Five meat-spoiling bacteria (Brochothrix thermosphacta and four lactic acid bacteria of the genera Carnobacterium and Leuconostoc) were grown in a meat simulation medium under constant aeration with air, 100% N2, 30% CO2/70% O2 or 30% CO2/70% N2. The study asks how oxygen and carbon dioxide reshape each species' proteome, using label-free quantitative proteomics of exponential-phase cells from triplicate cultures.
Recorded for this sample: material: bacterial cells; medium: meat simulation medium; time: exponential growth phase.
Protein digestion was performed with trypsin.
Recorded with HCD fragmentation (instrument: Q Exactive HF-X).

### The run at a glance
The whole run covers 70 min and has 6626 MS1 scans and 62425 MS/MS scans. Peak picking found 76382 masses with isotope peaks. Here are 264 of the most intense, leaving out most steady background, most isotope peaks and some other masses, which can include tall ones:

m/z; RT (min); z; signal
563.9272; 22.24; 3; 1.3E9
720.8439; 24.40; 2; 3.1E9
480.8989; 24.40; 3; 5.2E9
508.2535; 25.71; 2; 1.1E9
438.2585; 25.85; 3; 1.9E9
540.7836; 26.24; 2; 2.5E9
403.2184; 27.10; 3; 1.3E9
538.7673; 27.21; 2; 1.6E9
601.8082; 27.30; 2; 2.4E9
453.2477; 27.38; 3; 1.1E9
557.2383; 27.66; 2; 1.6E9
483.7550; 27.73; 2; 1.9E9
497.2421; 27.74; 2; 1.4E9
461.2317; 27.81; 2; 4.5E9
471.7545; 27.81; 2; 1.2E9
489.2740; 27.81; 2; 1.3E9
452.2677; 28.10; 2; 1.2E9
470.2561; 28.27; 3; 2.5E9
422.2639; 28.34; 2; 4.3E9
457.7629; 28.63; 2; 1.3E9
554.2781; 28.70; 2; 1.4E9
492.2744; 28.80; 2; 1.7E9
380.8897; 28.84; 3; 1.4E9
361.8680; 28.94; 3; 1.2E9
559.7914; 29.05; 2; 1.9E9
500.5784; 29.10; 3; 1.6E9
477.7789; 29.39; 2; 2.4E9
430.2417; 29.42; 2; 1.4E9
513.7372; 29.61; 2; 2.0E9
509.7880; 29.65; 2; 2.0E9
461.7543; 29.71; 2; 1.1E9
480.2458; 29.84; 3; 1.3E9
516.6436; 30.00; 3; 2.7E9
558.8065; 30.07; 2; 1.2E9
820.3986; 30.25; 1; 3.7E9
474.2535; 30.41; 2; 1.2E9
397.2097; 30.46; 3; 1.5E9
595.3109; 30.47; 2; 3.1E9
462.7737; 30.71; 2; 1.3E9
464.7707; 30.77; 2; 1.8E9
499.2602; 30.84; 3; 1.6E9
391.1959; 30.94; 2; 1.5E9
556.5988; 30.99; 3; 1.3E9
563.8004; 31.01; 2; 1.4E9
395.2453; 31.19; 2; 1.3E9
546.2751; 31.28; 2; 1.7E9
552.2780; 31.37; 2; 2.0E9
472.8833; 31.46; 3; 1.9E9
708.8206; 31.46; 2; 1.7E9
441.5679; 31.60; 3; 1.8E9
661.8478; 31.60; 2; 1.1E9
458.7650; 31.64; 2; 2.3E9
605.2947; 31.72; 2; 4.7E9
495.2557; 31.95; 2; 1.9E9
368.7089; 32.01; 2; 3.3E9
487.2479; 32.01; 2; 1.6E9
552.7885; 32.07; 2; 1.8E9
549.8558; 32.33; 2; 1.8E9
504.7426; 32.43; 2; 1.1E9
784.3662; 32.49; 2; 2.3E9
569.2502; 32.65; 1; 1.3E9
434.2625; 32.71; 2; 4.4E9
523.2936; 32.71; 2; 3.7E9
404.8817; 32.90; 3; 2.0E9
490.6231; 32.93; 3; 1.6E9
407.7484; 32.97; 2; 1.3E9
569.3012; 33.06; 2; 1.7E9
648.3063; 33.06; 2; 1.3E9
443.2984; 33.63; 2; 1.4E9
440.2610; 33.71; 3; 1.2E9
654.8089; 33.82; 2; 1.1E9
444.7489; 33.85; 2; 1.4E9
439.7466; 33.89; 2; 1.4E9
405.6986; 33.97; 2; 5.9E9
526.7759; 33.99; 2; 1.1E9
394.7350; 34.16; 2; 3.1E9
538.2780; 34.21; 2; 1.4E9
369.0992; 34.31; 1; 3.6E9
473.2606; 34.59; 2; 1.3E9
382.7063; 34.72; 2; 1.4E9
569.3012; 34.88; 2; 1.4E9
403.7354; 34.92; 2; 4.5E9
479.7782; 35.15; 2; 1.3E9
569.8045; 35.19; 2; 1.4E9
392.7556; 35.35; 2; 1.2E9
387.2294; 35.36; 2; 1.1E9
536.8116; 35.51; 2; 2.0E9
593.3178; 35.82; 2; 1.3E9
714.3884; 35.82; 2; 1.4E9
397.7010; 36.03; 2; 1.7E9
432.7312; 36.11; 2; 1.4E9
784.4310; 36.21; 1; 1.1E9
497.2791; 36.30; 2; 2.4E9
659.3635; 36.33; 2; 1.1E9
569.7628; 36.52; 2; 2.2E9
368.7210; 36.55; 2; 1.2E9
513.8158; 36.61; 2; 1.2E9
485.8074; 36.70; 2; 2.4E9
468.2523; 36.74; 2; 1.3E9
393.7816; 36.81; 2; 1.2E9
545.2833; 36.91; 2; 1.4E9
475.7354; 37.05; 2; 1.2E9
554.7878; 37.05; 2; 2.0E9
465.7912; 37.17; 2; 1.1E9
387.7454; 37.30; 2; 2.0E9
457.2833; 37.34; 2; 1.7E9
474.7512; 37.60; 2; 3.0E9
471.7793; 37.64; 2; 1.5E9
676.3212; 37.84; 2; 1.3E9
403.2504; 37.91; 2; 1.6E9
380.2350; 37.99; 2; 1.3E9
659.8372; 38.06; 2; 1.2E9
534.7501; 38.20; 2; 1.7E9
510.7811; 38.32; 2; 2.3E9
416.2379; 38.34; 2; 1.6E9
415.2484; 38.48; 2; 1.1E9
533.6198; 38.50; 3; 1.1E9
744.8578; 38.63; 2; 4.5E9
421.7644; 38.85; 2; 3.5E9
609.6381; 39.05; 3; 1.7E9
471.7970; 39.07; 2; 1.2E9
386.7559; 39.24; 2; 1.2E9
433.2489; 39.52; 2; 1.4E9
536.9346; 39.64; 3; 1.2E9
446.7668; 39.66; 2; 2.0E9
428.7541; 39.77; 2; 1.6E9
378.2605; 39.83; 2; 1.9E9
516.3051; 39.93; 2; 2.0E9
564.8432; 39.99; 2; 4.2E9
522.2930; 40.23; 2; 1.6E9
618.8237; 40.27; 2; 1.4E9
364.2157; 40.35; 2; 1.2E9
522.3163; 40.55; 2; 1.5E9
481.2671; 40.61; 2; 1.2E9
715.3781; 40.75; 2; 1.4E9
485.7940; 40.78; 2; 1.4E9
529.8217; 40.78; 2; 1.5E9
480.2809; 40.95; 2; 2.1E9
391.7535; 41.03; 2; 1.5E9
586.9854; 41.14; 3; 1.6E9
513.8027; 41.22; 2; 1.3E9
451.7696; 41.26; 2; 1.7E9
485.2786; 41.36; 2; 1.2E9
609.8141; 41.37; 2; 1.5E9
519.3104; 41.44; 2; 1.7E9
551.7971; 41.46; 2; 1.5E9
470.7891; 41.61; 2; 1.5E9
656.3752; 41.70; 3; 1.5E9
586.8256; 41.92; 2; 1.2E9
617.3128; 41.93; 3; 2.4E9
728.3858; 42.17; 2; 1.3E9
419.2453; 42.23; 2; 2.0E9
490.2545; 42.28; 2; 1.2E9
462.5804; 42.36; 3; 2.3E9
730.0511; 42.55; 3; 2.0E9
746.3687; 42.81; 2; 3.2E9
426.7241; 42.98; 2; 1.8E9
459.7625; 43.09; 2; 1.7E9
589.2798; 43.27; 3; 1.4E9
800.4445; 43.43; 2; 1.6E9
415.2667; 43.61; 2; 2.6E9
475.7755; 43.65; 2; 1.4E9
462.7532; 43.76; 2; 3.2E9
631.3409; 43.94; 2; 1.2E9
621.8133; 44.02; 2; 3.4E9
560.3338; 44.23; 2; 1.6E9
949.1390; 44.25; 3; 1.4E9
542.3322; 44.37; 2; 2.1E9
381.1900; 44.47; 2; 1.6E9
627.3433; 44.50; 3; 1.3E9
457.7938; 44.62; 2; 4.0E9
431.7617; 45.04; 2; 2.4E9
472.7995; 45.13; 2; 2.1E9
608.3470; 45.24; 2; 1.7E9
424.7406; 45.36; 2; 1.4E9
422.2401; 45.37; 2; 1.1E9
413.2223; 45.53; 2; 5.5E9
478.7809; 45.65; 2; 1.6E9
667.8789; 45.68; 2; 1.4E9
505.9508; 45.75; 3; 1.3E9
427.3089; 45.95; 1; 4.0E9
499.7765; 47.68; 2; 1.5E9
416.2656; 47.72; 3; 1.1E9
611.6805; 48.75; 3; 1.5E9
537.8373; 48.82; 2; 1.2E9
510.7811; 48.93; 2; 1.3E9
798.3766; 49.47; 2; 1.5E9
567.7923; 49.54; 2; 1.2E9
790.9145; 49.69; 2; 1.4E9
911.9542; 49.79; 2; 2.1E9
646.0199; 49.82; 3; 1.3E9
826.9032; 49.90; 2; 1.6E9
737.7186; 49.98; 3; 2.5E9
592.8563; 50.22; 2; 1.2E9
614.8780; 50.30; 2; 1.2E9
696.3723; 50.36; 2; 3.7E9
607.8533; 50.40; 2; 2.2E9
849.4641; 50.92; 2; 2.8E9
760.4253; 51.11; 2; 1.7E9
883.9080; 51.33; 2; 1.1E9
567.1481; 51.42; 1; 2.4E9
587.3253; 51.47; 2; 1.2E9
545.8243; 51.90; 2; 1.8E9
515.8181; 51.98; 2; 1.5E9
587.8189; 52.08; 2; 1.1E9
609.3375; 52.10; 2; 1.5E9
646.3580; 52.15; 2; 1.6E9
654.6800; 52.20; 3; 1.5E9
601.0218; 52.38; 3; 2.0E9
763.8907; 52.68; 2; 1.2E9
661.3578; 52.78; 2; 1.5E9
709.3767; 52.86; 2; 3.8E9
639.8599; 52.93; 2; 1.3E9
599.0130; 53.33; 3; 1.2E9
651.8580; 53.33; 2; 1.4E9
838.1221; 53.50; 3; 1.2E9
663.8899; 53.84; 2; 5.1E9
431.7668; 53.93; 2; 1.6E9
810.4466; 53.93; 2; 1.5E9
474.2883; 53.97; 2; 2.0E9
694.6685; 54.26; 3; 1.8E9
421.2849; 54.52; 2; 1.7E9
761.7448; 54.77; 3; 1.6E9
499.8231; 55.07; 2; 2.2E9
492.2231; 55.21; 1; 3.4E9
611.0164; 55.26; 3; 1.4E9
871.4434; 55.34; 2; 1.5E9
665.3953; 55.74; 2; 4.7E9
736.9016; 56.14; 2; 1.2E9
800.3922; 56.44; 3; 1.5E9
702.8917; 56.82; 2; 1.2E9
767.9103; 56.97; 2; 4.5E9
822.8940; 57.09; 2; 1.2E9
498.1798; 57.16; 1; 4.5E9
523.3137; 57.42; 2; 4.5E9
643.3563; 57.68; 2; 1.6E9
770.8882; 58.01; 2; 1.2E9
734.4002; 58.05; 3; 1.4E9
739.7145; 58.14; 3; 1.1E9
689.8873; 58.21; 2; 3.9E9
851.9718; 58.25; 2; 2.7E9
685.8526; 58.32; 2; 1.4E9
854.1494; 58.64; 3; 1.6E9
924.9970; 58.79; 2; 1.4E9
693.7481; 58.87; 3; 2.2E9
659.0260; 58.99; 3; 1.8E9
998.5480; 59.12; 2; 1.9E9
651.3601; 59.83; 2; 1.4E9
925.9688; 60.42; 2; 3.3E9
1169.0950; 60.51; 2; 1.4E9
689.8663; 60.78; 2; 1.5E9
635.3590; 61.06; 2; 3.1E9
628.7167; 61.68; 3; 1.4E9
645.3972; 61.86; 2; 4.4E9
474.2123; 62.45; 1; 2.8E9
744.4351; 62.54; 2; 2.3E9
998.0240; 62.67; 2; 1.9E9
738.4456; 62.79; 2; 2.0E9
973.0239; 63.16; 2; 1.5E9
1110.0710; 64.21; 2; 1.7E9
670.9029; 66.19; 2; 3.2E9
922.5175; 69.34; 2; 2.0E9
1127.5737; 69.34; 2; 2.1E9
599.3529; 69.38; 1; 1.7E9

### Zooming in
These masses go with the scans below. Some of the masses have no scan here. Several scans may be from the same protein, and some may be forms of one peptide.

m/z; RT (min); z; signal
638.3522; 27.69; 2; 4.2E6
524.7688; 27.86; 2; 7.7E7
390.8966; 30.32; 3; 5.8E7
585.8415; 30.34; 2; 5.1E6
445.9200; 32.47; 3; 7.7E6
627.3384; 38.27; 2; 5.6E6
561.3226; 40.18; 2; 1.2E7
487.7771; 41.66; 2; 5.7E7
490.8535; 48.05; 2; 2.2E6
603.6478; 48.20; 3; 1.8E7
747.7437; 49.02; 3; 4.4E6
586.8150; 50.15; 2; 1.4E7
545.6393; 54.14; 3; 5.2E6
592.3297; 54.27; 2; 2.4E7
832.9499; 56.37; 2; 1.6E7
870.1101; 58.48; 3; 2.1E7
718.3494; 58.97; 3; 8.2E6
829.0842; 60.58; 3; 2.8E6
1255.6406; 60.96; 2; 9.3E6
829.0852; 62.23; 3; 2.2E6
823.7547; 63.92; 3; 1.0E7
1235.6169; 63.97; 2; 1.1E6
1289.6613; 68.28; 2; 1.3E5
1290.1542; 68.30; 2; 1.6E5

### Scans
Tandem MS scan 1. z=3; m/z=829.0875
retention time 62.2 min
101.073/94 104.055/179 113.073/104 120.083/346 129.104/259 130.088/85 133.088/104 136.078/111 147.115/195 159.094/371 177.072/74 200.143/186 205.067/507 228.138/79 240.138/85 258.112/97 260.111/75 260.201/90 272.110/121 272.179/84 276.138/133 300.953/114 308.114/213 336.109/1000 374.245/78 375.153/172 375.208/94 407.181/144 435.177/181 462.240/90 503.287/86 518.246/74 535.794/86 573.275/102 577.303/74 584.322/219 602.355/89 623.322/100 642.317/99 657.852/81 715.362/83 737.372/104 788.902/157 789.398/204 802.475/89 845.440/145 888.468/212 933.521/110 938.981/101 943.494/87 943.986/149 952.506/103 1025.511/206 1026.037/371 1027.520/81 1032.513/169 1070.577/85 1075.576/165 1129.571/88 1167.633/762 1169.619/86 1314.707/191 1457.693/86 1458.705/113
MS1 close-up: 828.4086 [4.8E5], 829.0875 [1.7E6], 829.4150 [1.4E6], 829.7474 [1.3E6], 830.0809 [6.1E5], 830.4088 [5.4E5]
Possible identities:
- M(+15.99)GMVFQSFNLFPHMTVVENLK	0.90
- MGM(+15.99)VFQSFNLFPHMTVVENLK	0.05
Protein: Amino acid ABC transporter ATP-binding protein (RAK27_05965, A0AAW9K379)
Fragment annotation for the first candidate:
336.11: b3
1167.63: y10
205.07: b2
1026.04: y17++
120.08: Imm-F
129.10: y1-H2O
584.32: y10++
308.11: a3
888.47: y15++
147.12: y1
1314.71: y11
200.14: int(NL-CO)
435.18: b4
104.06: Imm-M
1075.58: y18++
943.99: y16-NH3++
407.18: a4
276.14: int(FQ)
272.11: b3-CH4SO
933.52: y8
952.51: y16++
101.07: Imm-Q
375.21: int(VFQ)
462.24: int(VFQS)
260.20: y2
602.36: y5
802.48: y7
943.49: y16-H2O++
535.79: y9++
503.29: y4
1169.62: y20++
130.09: y1-NH3
1070.58: y9
657.85: y11++
228.14: int(NL)
374.25: y3
177.07: a2
518.25: b5-CH4SO

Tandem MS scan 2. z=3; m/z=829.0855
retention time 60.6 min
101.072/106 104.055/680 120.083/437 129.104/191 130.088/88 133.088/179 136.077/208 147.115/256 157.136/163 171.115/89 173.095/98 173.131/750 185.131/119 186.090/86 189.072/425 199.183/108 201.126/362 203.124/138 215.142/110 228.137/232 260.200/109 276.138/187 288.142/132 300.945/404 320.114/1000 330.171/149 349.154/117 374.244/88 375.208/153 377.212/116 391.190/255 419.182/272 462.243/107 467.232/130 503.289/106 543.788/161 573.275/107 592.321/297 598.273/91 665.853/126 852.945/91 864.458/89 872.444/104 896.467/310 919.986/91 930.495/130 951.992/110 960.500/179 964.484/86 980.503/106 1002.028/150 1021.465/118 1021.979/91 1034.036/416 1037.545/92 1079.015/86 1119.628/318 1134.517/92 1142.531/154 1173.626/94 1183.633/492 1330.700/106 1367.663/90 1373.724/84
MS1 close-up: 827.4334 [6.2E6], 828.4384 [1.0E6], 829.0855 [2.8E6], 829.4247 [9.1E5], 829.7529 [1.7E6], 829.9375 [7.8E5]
Same precursor as scan 1, but 2 min earlier. A modification may sit on another residue here, which would move the fragments between the two sites. Recurring here: that scan's y1, y2, y3 and y4.
Possible identities:
- MGMVFQSFNLFPHM(+15.99)TVVENLK	0.99
Protein: Amino acid ABC transporter ATP-binding protein (RAK27_05965, A0AAW9K379)
Fragment annotation:
320.11: b3
173.13: int(TV-CO)
104.06: Imm-M
1183.63: y10
120.08: Imm-F
189.07: b2
1034.04: y17++
201.13: int(TV)
1119.63: y10-CH4SO
896.47: y15++
592.32: y10++
419.18: b4
147.12: y1
391.19: a4
228.14: int(NL)
129.10: y1-H2O
276.14: int(FQ)
960.50: y16++
543.79: y9++
375.21: int(VFQ)
288.14: int(GMV)
665.85: y11++
349.15: int(SFN)
951.99: y16-NH3++
260.20: y2
462.24: int(VFQS)
101.07: Imm-Q
1330.70: y11
503.29: y4
852.95: y14++
374.24: y3
130.09: y1-NH3

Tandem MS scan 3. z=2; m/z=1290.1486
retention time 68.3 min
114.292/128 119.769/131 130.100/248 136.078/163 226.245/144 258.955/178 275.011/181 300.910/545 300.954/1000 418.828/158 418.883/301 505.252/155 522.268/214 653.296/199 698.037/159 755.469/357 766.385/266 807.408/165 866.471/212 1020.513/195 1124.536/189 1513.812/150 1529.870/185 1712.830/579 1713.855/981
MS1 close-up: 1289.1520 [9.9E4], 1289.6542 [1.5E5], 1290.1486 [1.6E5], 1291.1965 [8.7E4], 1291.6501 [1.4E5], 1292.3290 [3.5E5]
Possible identities:
- ADYVGFLVPNEFVVGYGIDFAER selected as M+2	0.60
Protein: Hypoxanthine phosphoribosyltransferase (hpt, A0AAW9K9H2), if the peptide is right
Fragment annotation:
1712.83: y15
766.39: b7
522.27: y4
653.30: b6
807.41: y7
136.08: Imm-Y
505.25: y4-NH3

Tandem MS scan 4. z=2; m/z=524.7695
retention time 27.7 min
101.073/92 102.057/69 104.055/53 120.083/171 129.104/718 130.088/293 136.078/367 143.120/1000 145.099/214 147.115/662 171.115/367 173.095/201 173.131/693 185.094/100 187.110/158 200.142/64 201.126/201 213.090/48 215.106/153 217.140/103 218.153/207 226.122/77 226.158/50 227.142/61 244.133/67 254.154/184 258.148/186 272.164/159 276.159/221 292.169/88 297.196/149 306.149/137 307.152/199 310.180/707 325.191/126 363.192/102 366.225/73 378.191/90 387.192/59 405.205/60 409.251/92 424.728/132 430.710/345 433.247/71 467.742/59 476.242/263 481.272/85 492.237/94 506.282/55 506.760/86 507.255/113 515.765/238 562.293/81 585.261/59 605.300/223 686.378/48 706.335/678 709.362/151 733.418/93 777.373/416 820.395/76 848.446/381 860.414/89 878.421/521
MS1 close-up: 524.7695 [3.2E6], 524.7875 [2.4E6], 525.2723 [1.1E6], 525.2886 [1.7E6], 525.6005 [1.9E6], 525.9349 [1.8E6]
Possible identities:
- GLTATEAEEK	0.99
Protein: Amino acid ABC transporter ATP-binding protein (RAK27_05965, A0AAW9K379)
Fragment annotation:
143.12: a2
129.10: y1-H2O
706.34: y6
147.12: y1
878.42: y8
777.37: y7
171.12: b2
430.71: y8-H2O++
130.09: y1-NH3
476.24: y4
515.77: prec-H2O++
276.16: y2
145.10: int(TA-CO)
173.10: int(TA)
258.15: y2-H2O
254.15: b3-H2O
272.16: b3
325.19: b4-H2O
860.41: y8-H2O
102.06: Imm-E
405.21: y3
387.19: y3-H2O

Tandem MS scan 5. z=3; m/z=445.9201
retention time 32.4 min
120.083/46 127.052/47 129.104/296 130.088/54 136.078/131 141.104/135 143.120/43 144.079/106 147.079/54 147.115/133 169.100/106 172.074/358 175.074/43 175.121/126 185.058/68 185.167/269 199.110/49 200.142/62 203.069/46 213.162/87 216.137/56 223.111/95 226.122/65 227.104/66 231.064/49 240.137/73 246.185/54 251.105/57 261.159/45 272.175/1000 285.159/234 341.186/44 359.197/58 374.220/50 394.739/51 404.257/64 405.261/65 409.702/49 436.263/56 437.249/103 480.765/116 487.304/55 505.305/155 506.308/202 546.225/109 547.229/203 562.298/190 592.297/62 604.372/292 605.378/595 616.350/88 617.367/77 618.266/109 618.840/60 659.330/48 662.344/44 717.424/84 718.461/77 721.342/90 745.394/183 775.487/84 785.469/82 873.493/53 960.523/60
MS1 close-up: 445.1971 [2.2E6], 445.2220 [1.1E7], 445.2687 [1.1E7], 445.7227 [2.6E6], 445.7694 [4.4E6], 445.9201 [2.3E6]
Possible identities:
- VLYSKEELAQR	0.99
Protein: Hypoxanthine phosphoribosyltransferase (hpt, A0AAW9K9H2)
Fragment annotation:
185.17: a2
562.30: y9++
745.39: y6
136.08: Imm-Y
175.12: y1
480.77: y8++
437.25: y7++
616.35: y5
213.16: b2
960.52: y8
618.84: y10++
487.30: y4
873.49: y7
374.22: y3
Probable co-eluting peptide: NGIVTSAVK, 2+, precursor 444.77. Ions: y1 147.12, b2 172.07, y2 246.19, b3 285.16, y4 404.26, y5 505.31, y6 604.37

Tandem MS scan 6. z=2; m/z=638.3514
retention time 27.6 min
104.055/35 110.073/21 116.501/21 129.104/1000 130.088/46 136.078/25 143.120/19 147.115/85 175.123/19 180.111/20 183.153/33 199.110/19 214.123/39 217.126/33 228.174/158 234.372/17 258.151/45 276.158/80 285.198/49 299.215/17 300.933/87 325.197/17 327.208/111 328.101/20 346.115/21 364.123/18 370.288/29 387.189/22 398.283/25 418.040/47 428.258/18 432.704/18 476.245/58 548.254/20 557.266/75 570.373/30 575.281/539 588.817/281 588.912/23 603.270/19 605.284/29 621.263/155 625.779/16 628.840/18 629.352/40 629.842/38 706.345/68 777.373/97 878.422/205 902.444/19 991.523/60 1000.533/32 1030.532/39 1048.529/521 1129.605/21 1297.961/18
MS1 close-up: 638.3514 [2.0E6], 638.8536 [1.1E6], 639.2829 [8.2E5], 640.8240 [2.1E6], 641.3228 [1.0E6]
Relative to scan 4, this peptide measures about 227.16 Da heavier. Recurring here: that scan's y1, y2, y4, y7 and y8. Shifted by that mass: that scan's b2 to 398.28 (b4 here).
Possible identities:
- VKGLTATEAEEK	0.99
Protein: Amino acid ABC transporter ATP-binding protein (RAK27_05965, A0AAW9K379)
Fragment annotation:
129.10: y1-H2O
1048.53: y10
588.82: y11++
878.42: y8
228.17: b2
327.21: b7-H2O++
777.37: y7
147.12: y1
276.16: y2
476.25: y4
285.20: b3
130.09: y1-NH3
258.15: y2-H2O
629.35: prec-H2O++
629.84: prec-NH3++
570.37: b6
370.29: a4
605.28: y5
398.28: b4
387.19: y3-H2O

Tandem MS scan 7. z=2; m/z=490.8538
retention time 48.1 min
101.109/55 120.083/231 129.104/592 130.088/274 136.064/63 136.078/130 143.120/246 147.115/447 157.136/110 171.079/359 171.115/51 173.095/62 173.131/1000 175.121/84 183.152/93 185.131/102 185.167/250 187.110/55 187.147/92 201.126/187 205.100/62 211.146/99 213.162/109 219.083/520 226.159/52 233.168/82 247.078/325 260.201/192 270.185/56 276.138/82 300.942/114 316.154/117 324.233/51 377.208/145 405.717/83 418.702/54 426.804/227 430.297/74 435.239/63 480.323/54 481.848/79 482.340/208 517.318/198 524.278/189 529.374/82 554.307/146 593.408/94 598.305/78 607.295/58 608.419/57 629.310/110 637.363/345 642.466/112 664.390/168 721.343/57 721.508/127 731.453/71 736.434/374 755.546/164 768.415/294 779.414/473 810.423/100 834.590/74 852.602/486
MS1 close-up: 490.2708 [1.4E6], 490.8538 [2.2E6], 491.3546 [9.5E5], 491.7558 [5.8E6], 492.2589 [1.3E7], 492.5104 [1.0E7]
Possible identities:
- KPLLVGILK	0.99
Protein: Hypoxanthine phosphoribosyltransferase (hpt, A0AAW9K9H2)
Fragment annotation:
129.10: y1-H2O
852.60: y8
147.12: y1
130.09: y1-NH3
426.80: y8++
482.34: prec-NH3++
260.20: y2
755.55: y7
721.51: b7
642.47: y6
593.41: int(PLLVGI)
529.37: y5
481.85: prec-H2O++
834.59: b8
608.42: b6
101.11: a1
480.32: int(PLLVG)
226.16: b2
324.23: int(PLL)
Probable co-eluting peptide: VLGLYPYR, 2+, precursor 490.79. Ions: y1 175.12, b2 213.16, b3 270.19, y3 435.24, y4 598.31, y6 768.42

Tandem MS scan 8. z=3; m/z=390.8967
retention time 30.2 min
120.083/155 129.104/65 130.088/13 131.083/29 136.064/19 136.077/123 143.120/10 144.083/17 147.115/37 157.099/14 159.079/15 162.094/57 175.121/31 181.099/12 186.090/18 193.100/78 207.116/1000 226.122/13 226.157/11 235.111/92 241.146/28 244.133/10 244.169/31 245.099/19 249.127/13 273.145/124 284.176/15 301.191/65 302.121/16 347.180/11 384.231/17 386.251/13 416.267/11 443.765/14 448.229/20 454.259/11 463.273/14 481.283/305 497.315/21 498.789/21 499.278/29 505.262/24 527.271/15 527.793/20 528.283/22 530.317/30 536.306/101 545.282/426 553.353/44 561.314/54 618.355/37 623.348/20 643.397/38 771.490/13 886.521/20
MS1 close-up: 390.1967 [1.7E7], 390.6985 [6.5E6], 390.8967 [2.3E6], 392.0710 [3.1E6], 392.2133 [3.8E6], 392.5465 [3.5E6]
Possible identities:
- VGQDKLNQLR	0.90
Protein: Amino acid ABC transporter ATP-binding protein (RAK27_05965, A0AAW9K379)
Fragment annotation:
536.31: y9++
129.10: a2
643.40: y5
175.12: y1
530.32: y4
499.28: y8-NH3++
528.28: b5
498.79: y8-H2O++
886.52: y7
527.79: y9-NH3++
443.77: y7++
157.10: b2
386.25: y6++
771.49: y6
416.27: y3

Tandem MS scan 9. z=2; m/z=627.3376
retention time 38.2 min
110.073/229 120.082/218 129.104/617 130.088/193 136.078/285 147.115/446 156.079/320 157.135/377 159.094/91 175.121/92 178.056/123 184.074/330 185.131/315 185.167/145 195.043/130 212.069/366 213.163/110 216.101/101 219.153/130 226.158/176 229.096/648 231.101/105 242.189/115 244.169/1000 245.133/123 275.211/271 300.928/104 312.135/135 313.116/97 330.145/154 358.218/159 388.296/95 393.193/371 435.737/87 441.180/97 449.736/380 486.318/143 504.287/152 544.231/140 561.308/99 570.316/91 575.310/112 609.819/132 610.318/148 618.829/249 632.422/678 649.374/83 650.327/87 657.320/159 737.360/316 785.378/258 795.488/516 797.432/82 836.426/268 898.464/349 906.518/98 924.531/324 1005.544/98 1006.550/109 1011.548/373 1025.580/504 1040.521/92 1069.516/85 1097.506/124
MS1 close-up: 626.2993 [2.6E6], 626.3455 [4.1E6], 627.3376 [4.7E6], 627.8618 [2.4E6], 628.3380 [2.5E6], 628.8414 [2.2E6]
Possible identities:
- NNTEYPFLKK	0.99
Protein: Aromatic acid exporter family protein (RAK27_08065, A0AAW9K2D0)
Fragment annotation:
632.42: y5
229.10: b2
129.10: y1-H2O
795.49: y6
1025.58: y8
147.12: y1
212.07: b2-NH3
924.53: y7
136.08: Imm-Y
275.21: y2
618.83: prec-NH3++
120.08: Imm-F
130.09: y1-NH3
358.22: int(PFL)
330.15: b3
504.29: y8-H2O++
312.14: b3-H2O
561.31: y9-H2O++
906.52: y7-H2O
313.12: b3-NH3
441.18: b4-H2O
388.30: y3
570.32: y9++

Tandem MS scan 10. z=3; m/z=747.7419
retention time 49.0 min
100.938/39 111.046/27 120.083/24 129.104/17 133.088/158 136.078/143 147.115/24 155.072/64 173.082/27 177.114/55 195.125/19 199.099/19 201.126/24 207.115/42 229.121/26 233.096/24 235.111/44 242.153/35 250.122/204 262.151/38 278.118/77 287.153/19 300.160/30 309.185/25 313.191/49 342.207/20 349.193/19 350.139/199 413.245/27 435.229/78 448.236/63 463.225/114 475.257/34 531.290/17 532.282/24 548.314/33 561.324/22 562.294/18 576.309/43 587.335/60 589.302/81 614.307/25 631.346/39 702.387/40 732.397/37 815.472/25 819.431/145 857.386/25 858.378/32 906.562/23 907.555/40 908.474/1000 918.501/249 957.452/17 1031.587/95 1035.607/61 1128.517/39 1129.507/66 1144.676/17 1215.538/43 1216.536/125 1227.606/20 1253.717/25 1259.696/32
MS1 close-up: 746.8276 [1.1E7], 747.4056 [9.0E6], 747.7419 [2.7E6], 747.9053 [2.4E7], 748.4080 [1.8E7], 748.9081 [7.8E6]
Possible identities:
- DINEEVNKGEVVVIIGPSGSGK selected as M+1	0.90
Protein: Amino acid ABC transporter ATP-binding protein (RAK27_05965, A0AAW9K379)
Fragment annotation:
463.23: b8-NH3++
589.30: y7
435.23: y5
702.39: y8
229.12: b2
614.31: b11++
815.47: y9
532.28: y6
147.12: y1
201.13: a2
1227.61: b11
129.10: y1-H2O

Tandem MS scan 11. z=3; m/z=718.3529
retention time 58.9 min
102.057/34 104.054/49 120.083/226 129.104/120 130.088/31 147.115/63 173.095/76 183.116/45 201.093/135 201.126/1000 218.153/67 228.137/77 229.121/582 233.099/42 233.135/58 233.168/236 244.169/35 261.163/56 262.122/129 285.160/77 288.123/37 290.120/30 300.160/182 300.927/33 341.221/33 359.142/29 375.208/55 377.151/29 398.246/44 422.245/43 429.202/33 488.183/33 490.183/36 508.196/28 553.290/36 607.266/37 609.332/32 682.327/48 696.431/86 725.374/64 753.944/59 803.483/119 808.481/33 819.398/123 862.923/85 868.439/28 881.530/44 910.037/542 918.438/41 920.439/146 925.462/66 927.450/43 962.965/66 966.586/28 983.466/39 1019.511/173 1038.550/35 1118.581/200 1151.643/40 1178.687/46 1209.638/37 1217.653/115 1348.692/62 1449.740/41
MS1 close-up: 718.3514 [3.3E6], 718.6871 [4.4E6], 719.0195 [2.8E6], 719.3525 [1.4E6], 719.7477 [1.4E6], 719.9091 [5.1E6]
Possible identities:
- DLAESGMTMVVVTHEMGFAK	0.99
Protein: Amino acid ABC transporter ATP-binding protein (RAK27_05965, A0AAW9K379)
Fragment annotation:
201.13: a2
229.12: b2
120.08: Imm-F
1118.58: y10
300.16: b3
1019.51: y9
920.44: y8
819.40: y7
129.10: y1-H2O
1217.65: y11
862.92: y16++
218.15: y2
962.97: y18++
725.37: y13++
147.12: y1
1348.69: y12
104.05: Imm-M
682.33: y6
183.12: y3++
927.45: y17++
422.25: y4
233.10: int(MT)
918.44: y17-H2O++
1449.74: y13
288.12: int(AES)
553.29: y5
102.06: Imm-E
429.20: b4
609.33: y11++
130.09: y1-NH3
290.12: int(GMT)
377.15: int(SGMT)

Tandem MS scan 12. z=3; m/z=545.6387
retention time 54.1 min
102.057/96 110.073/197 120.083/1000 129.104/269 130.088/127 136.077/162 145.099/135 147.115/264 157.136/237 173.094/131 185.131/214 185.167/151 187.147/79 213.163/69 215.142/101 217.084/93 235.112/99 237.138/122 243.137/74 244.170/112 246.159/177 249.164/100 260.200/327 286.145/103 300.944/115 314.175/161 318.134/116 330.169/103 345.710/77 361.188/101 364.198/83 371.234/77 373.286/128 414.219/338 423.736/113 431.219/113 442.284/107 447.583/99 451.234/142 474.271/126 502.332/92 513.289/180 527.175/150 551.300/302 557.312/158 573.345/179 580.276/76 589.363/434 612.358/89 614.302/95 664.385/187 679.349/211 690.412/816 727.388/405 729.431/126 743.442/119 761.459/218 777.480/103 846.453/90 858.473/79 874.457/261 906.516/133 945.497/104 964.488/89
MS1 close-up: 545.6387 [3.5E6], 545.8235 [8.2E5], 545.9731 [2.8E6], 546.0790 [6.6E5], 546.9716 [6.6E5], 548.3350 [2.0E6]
Possible identities:
- LYHVVDFATSEILK	0.99
Protein: Aromatic acid exporter family protein (RAK27_08065, A0AAW9K2D0)
Fragment annotation:
120.08: Imm-F
690.41: y6
589.36: y5
727.39: b6
414.22: b3
260.20: y2
129.10: y1-H2O
147.12: y1
874.46: b7
679.35: b12-H2O++
110.07: Imm-H
513.29: b4
136.08: Imm-Y
314.18: int(VVD)
451.23: int(HVVD)
145.10: int(AT-CO)
173.09: int(AT)
373.29: y3
130.09: y1-NH3
237.14: int(HV)
743.44: y7-H2O
318.13: int(TSE)
431.22: int(TSEI)
945.50: b8
330.17: int(SEI)
215.14: int(EI-CO)
249.16: a2
102.06: Imm-E
217.08: int(SE)
502.33: y4
612.36: b5
364.20: b6++
187.15: y3++
345.71: y6++
243.14: int(EI)

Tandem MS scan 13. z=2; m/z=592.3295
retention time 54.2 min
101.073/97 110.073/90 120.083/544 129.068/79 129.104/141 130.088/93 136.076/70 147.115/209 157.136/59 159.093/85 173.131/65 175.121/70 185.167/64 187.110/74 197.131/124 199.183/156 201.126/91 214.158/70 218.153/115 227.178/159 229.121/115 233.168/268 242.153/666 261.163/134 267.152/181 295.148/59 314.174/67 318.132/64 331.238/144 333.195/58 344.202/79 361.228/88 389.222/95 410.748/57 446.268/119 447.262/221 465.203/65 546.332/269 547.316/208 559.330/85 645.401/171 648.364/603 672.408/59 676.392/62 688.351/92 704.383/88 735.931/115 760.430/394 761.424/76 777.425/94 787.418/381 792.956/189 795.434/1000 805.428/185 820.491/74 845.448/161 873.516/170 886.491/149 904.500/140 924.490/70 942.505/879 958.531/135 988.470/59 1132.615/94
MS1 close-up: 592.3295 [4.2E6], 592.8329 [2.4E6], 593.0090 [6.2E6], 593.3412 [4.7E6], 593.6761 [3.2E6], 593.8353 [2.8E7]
Possible identities:
- GAIFFTTDLAK	0.99
Protein: Hypoxanthine phosphoribosyltransferase (hpt, A0AAW9K9H2)
Fragment annotation:
795.43: y7
942.51: y8
242.15: b3
648.36: y6
120.08: Imm-F
233.17: int(IF-CO)
147.12: y1
547.32: y5
267.15: int(FF-CO)
331.24: y3
129.10: y1-H2O
261.16: int(IF)
446.27: y4
218.15: y2
229.12: int(DL)
101.07: a2
389.22: b4
777.43: y7-H2O
130.09: y1-NH3
201.13: y2-NH3
361.23: a4
129.07: b2
924.49: y8-H2O
214.16: a3
465.20: int(FTTD)
318.13: int(TTD)
295.15: int(FF)

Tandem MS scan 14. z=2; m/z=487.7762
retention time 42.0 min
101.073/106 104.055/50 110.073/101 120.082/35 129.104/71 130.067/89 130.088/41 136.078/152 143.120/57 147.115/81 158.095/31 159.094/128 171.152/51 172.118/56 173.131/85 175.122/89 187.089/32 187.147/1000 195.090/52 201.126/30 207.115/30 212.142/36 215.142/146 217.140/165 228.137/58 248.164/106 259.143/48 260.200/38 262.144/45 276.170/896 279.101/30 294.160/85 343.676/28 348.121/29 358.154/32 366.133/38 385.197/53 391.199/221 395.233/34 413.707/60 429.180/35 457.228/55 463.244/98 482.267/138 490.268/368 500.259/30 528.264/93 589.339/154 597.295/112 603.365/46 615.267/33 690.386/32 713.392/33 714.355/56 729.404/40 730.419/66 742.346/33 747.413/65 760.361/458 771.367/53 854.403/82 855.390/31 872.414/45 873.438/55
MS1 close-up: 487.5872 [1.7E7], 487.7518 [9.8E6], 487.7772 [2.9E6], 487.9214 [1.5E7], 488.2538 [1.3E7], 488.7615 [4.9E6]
Possible identities:
- MIQNDILK	0.90
Protein: Hypoxanthine phosphoribosyltransferase (hpt, A0AAW9K9H2)
Fragment annotation:
217.14: a2
147.12: y1
129.10: y1-H2O
730.42: y6
104.06: Imm-M
130.09: y1-NH3
260.20: y2
713.39: y6-NH3

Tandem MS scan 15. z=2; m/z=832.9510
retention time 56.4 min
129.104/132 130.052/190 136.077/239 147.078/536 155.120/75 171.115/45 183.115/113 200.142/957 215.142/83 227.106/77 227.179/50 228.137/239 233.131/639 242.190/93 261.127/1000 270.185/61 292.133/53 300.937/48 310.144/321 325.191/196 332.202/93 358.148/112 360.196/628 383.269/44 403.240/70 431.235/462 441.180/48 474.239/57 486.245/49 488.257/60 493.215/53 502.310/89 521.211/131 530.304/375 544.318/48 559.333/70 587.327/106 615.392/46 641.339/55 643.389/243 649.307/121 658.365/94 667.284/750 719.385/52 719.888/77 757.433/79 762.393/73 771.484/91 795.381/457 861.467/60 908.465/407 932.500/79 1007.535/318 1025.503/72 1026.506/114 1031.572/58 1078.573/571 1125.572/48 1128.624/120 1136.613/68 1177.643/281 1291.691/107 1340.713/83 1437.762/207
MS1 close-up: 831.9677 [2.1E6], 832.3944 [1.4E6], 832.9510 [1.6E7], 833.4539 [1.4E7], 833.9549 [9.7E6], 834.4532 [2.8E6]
Possible identities:
- NLPYVAVLKPEMYQ	0.99
Protein: Hypoxanthine phosphoribosyltransferase (hpt, A0AAW9K9H2)
Fragment annotation:
261.13: int(PY)
200.14: a2
667.28: y5
233.13: int(PY-CO)
360.20: int(PYV)
1078.57: y9
147.08: y1
431.24: int(PYVA)
795.38: y6
908.47: y7
530.30: int(PYVAV)
310.14: y2
1007.54: y8
1177.64: y10
643.39: int(PYVAVL)
228.14: b2
136.08: Imm-Y
1437.76: y12
325.19: b3
130.05: y1-NH3
521.21: int(PEMY)
358.15: int(PEM)
587.33: b5
658.37: b6
242.19: int(LK)
1340.71: y11
757.43: b7
719.89: y12++ iso1
227.11: int(PE)
559.33: a5
270.19: int(VAV)
488.26: b4
641.34: b6-NH3
292.13: y2-H2O
719.39: y12++
486.25: int(KPEM)
171.12: int(VA)
383.27: int(VAVL)

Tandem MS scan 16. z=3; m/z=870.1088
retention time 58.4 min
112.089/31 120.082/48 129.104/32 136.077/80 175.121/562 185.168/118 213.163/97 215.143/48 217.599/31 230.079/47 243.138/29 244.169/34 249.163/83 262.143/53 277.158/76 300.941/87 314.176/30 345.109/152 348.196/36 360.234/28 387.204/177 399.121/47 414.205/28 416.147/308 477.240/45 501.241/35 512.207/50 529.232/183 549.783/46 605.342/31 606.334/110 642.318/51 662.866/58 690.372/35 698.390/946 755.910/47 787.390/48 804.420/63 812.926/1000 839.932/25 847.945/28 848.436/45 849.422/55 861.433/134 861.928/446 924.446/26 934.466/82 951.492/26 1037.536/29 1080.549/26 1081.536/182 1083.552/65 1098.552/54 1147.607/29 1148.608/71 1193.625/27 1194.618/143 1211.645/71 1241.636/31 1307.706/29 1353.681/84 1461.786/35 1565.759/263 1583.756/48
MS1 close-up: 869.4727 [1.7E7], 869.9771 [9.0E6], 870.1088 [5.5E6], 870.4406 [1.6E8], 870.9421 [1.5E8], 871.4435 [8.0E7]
Possible identities:
- VLFMDAGYIVEQGTPTEVFEHPK selected as M+1	0.35
Protein: Amino acid ABC transporter ATP-binding protein (RAK27_05965, A0AAW9K379), if the peptide is right
Fragment annotation:
185.17: a2
213.16: b2
136.08: Imm-Y
1083.55: y9
120.08: Imm-F
244.17: y2
129.10: y1-H2O
1241.64: y11
360.23: b3

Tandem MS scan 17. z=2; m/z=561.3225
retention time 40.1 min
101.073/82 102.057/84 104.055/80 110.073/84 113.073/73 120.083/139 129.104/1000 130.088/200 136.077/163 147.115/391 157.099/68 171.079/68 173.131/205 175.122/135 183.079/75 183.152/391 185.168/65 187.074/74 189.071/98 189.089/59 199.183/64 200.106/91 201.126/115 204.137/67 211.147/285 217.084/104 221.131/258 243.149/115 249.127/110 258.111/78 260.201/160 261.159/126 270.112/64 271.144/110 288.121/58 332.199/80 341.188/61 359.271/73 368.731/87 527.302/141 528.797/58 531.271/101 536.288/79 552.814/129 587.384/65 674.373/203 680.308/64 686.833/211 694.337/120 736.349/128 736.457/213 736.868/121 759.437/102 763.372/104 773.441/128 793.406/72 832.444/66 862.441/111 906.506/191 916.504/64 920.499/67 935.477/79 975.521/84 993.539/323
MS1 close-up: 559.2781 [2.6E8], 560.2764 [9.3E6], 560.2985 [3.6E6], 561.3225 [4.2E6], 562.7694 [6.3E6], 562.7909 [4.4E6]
Possible identities:
- KSFGDVEVLK	0.99
Protein: Amino acid ABC transporter ATP-binding protein (RAK27_05965, A0AAW9K379)
Fragment annotation:
129.10: y1-H2O
147.12: y1
993.54: y9
130.09: y1-NH3
906.51: y8
260.20: y2
120.08: Imm-F
862.44: b8
763.37: b7
759.44: y7
975.52: b9
102.06: Imm-E
359.27: y3
587.38: y5

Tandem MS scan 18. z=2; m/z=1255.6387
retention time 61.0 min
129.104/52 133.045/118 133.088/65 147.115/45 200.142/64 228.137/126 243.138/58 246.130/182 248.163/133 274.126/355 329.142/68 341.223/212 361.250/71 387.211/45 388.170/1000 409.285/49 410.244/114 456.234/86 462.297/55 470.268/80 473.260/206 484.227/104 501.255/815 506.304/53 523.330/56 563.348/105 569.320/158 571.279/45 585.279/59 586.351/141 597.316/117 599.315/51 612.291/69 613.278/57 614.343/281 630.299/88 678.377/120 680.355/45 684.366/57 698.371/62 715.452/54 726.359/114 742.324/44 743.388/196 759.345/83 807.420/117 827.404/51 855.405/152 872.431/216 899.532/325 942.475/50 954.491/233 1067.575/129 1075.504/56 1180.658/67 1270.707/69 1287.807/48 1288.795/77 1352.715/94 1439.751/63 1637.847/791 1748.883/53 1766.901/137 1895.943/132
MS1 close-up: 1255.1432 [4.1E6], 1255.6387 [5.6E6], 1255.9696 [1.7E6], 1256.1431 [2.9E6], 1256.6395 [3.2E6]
Possible identities:
- C(+57.02)LNLLEEPTSGDIIFEDTTITK selected as M+1	0.99
Protein: Amino acid ABC transporter ATP-binding protein (RAK27_05965, A0AAW9K379)
Fragment annotation:
388.17: b3
501.26: b4
1637.85: y15
274.13: b2
614.34: b5
954.49: y8
872.43: b7
341.22: int(LNL)
473.26: a4
743.39: b6
246.13: a2
855.41: b7-NH3
1766.90: y16
248.16: y2
1895.94: y17
1067.58: y9
228.14: int(LN)
678.38: y6
133.05: a1
597.32: b5-NH3
807.42: y7
726.36: b6-NH3
563.35: y5
484.23: b4-NH3
1352.72: y12
470.27: int(NLLE)
361.25: y3
1180.66: y10
200.14: int(LN-CO)
1439.75: y13
243.14: int(LE)
462.30: y4
1748.88: y16-H2O
129.10: y1-H2O
571.28: int(PTSGDI)
147.12: y1

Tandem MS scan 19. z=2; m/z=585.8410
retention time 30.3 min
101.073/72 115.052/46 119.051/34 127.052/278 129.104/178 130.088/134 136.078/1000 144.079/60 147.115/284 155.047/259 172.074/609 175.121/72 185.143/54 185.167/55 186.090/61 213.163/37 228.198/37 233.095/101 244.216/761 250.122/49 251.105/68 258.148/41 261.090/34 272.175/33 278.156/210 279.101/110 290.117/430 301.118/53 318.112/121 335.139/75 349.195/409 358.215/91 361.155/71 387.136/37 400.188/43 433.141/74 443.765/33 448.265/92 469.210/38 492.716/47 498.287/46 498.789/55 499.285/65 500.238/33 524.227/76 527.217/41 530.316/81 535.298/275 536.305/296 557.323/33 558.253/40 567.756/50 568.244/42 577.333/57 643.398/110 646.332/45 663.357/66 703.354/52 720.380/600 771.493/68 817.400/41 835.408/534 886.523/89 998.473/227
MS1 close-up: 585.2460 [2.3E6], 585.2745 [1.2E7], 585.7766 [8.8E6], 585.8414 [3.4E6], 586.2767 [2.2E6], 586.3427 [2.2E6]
Same neutral mass as scan 8, at another charge and at about the same time. Recurring here: that scan's y1, y4, y5, y6, y7, y7++ and y9++.
Possible identities:
- VGQDKLNQLR	0.90
Protein: Amino acid ABC transporter ATP-binding protein (RAK27_05965, A0AAW9K379)
Fragment annotation:
536.31: y9++
129.10: a2
643.40: y5
886.52: y7
530.32: y4
175.12: y1
101.07: Imm-Q
771.49: y6
499.29: y8-NH3++
577.33: prec-NH3++
498.79: y8-H2O++
400.19: b4
443.77: y7++

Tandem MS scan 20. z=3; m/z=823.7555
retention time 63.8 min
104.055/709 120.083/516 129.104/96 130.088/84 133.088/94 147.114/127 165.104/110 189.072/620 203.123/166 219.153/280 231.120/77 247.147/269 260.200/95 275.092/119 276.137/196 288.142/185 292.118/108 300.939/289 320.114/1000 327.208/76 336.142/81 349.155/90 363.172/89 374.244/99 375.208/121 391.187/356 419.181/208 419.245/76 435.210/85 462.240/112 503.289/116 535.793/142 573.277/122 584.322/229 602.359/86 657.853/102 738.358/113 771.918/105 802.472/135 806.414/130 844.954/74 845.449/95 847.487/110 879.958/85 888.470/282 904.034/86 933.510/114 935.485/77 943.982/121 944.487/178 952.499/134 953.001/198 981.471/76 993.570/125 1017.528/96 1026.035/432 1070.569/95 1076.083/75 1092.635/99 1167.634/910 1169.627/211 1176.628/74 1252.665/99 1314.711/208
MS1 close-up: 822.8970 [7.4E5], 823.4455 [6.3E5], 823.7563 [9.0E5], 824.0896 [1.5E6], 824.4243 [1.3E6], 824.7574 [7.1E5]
Against scan 2, the neutral mass is about 15.99 Da lighter. The peaks in common include scan 2's b2, b3, b4, y1, y2, y3 and y4. Shifted by that mass, divided by the ion's charge: scan 2's y9++ to 535.79, y10 to 1167.63, y10++ to 584.32, y11 to 1314.71, y11++ to 657.85.
Possible identities:
- MGMVFQSFNLFPHMTVVENLK	0.99
Protein: Amino acid ABC transporter ATP-binding protein (RAK27_05965, A0AAW9K379)
Fragment annotation:
320.11: b3
1167.63: y10
104.06: Imm-M
189.07: b2
120.08: Imm-F
1026.04: y17++
391.19: a4
888.47: y15++
219.15: int(VF-CO)
247.15: int(VF)
584.32: y10++
1314.71: y11
419.18: b4
953.00: y16++ iso1
276.14: int(FQ)
288.14: int(GMV)
944.49: y16-NH3++ iso1
203.12: int(MV-CO)
535.79: y9++
802.47: y7
952.50: y16++
147.11: y1
375.21: int(VFQ)
943.98: y16-NH3++
503.29: y4
933.51: y8
462.24: int(VFQS)
292.12: a3
657.85: y11++
374.24: y3
1017.53: y17-NH3++
129.10: y1-H2O
1070.57: y9
845.45: y14++ iso1
260.20: y2
349.16: int(SFN)
363.17: int(FQS)
602.36: y5
435.21: int(GMVF)
879.96: y15-NH3++
130.09: y1-NH3
231.12: int(MV)
844.95: y14++

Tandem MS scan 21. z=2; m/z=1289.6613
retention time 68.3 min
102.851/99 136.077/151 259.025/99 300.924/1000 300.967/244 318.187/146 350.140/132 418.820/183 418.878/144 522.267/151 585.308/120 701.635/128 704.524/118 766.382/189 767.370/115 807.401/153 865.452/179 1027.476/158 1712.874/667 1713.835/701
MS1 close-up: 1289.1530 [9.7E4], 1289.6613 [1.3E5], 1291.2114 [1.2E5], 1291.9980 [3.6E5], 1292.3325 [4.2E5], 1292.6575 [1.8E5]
Possible identities:
- ADYVGFLVPN(+0.98)EFVVGYGIDFAER	0.70
- ADYVGFLVPNEFVVGYGIDFAER selected as M+1	0.20
Protein: Hypoxanthine phosphoribosyltransferase (hpt, A0AAW9K9H2)
Fragment annotation for the first candidate:
1713.84: y15
766.38: b7
865.45: b8
1027.48: y9
807.40: y7
522.27: y4
136.08: Imm-Y
350.14: b3

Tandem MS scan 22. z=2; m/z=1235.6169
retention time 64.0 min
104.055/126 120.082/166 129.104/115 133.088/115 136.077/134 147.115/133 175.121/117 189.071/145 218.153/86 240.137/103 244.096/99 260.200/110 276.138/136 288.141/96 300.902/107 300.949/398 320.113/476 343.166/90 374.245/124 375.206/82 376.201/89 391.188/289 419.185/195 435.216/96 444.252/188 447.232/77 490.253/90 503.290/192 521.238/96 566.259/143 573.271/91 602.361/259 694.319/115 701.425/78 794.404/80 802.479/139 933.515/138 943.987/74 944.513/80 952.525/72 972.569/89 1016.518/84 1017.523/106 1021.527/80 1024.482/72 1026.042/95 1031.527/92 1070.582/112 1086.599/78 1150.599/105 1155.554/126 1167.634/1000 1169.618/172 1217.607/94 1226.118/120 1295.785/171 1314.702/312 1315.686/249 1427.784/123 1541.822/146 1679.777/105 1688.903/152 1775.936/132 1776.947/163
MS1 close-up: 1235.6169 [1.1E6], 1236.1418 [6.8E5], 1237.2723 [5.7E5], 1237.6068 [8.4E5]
Possible identities:
- MGMVFQSFNLFPHMTVVENLK selected as M+1	0.90
Protein: Amino acid ABC transporter ATP-binding protein (RAK27_05965, A0AAW9K379)
Fragment annotation:
1167.63: y10
320.11: b3
1314.70: y11
391.19: a4
602.36: y5
419.19: b4
503.29: y4
1169.62: y20++
120.08: Imm-F
1776.95: y15 iso1
1688.90: y14
1541.82: y13
189.07: b2
566.26: b5
802.48: y7
933.52: y8
276.14: int(FQ)
147.12: y1
1775.94: y15
104.06: Imm-M
1155.55: b10
374.25: y3
1427.78: y12
1226.12: prec-H2O++
694.32: b6
129.10: y1-H2O
1070.58: y9
260.20: y2
1017.52: y17-NH3++
1150.60: y10-NH3
244.10: int(EN)
288.14: int(GMV)
1026.04: y17++
343.17: int(VEN)
375.21: int(VFQ)
701.43: y6
943.99: y16-NH3++

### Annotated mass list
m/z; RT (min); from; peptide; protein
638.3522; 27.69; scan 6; VKGLTATEAEEK; Amino acid ABC transporter ATP-binding protein (A0AAW9K379)
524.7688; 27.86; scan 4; GLTATEAEEK; Amino acid ABC transporter ATP-binding protein (A0AAW9K379)
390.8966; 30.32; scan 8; VGQDKLNQLR; Amino acid ABC transporter ATP-binding protein (A0AAW9K379)
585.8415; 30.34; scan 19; VGQDKLNQLR; Amino acid ABC transporter ATP-binding protein (A0AAW9K379)
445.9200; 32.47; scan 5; VLYSKEELAQR; hpt
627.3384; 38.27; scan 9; NNTEYPFLKK; Aromatic acid exporter family protein (A0AAW9K2D0)
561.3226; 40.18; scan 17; KSFGDVEVLK; Amino acid ABC transporter ATP-binding protein (A0AAW9K379)
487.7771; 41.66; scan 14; MIQNDILK; hpt
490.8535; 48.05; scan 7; KPLLVGILK; hpt
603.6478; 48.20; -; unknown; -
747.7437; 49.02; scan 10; DINEEVNKGEVVVIIGPSGSGK selected as M+1; Amino acid ABC transporter ATP-binding protein (A0AAW9K379)
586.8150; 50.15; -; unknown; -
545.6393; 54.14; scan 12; LYHVVDFATSEILK; Aromatic acid exporter family protein (A0AAW9K2D0)
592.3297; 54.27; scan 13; GAIFFTTDLAK; hpt
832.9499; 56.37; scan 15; NLPYVAVLKPEMYQ; hpt
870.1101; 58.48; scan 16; VLFMDAGYIVEQGTPTEVFEHPK selected as M+1 (only a guess); Amino acid ABC transporter ATP-binding protein (A0AAW9K379), if the peptide is right
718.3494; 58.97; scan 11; DLAESGMTMVVVTHEMGFAK; Amino acid ABC transporter ATP-binding protein (A0AAW9K379)
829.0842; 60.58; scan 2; MGMVFQSFNLFPHM(+15.99)TVVENLK; Amino acid ABC transporter ATP-binding protein (A0AAW9K379)
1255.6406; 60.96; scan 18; C(+57.02)LNLLEEPTSGDIIFEDTTITK selected as M+1; Amino acid ABC transporter ATP-binding protein (A0AAW9K379)
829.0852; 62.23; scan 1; M(+15.99)GMVFQSFNLFPHMTVVENLK (site uncertain); Amino acid ABC transporter ATP-binding protein (A0AAW9K379)
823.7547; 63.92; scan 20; MGMVFQSFNLFPHMTVVENLK; Amino acid ABC transporter ATP-binding protein (A0AAW9K379)
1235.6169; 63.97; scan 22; MGMVFQSFNLFPHMTVVENLK selected as M+1; Amino acid ABC transporter ATP-binding protein (A0AAW9K379)
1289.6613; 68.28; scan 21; ADYVGFLVPN(+0.98)EFVVGYGIDFAER (uncertain); hpt
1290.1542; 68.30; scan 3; ADYVGFLVPNEFVVGYGIDFAER selected as M+2 (uncertain); hpt, if the peptide is right

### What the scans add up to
- Scans 1, 2, 4, 6, 8, 10, 11, 17, 18, 19, 20 and 22: 8 peptides of Amino acid ABC transporter ATP-binding protein (RAK27_05965, A0AAW9K379). These scans cover residues 9-40, 46-77, 80-100, 106-117 and 182-201 of its 241 residues. Scan 16 may belong here too.
- Scans 5, 7, 13, 14, 15 and 21: 6 peptides of Hypoxanthine phosphoribosyltransferase (hpt, A0AAW9K9H2). These scans cover residues 1-19, 35-54, 141-163 and 166-179 of its 179 residues. Scan 3 may belong here too.
- Scans 9 and 12: 2 peptides of Aromatic acid exporter family protein (RAK27_08065, A0AAW9K2D0). These scans cover residues 151-164 and 172-181 of its 363 residues.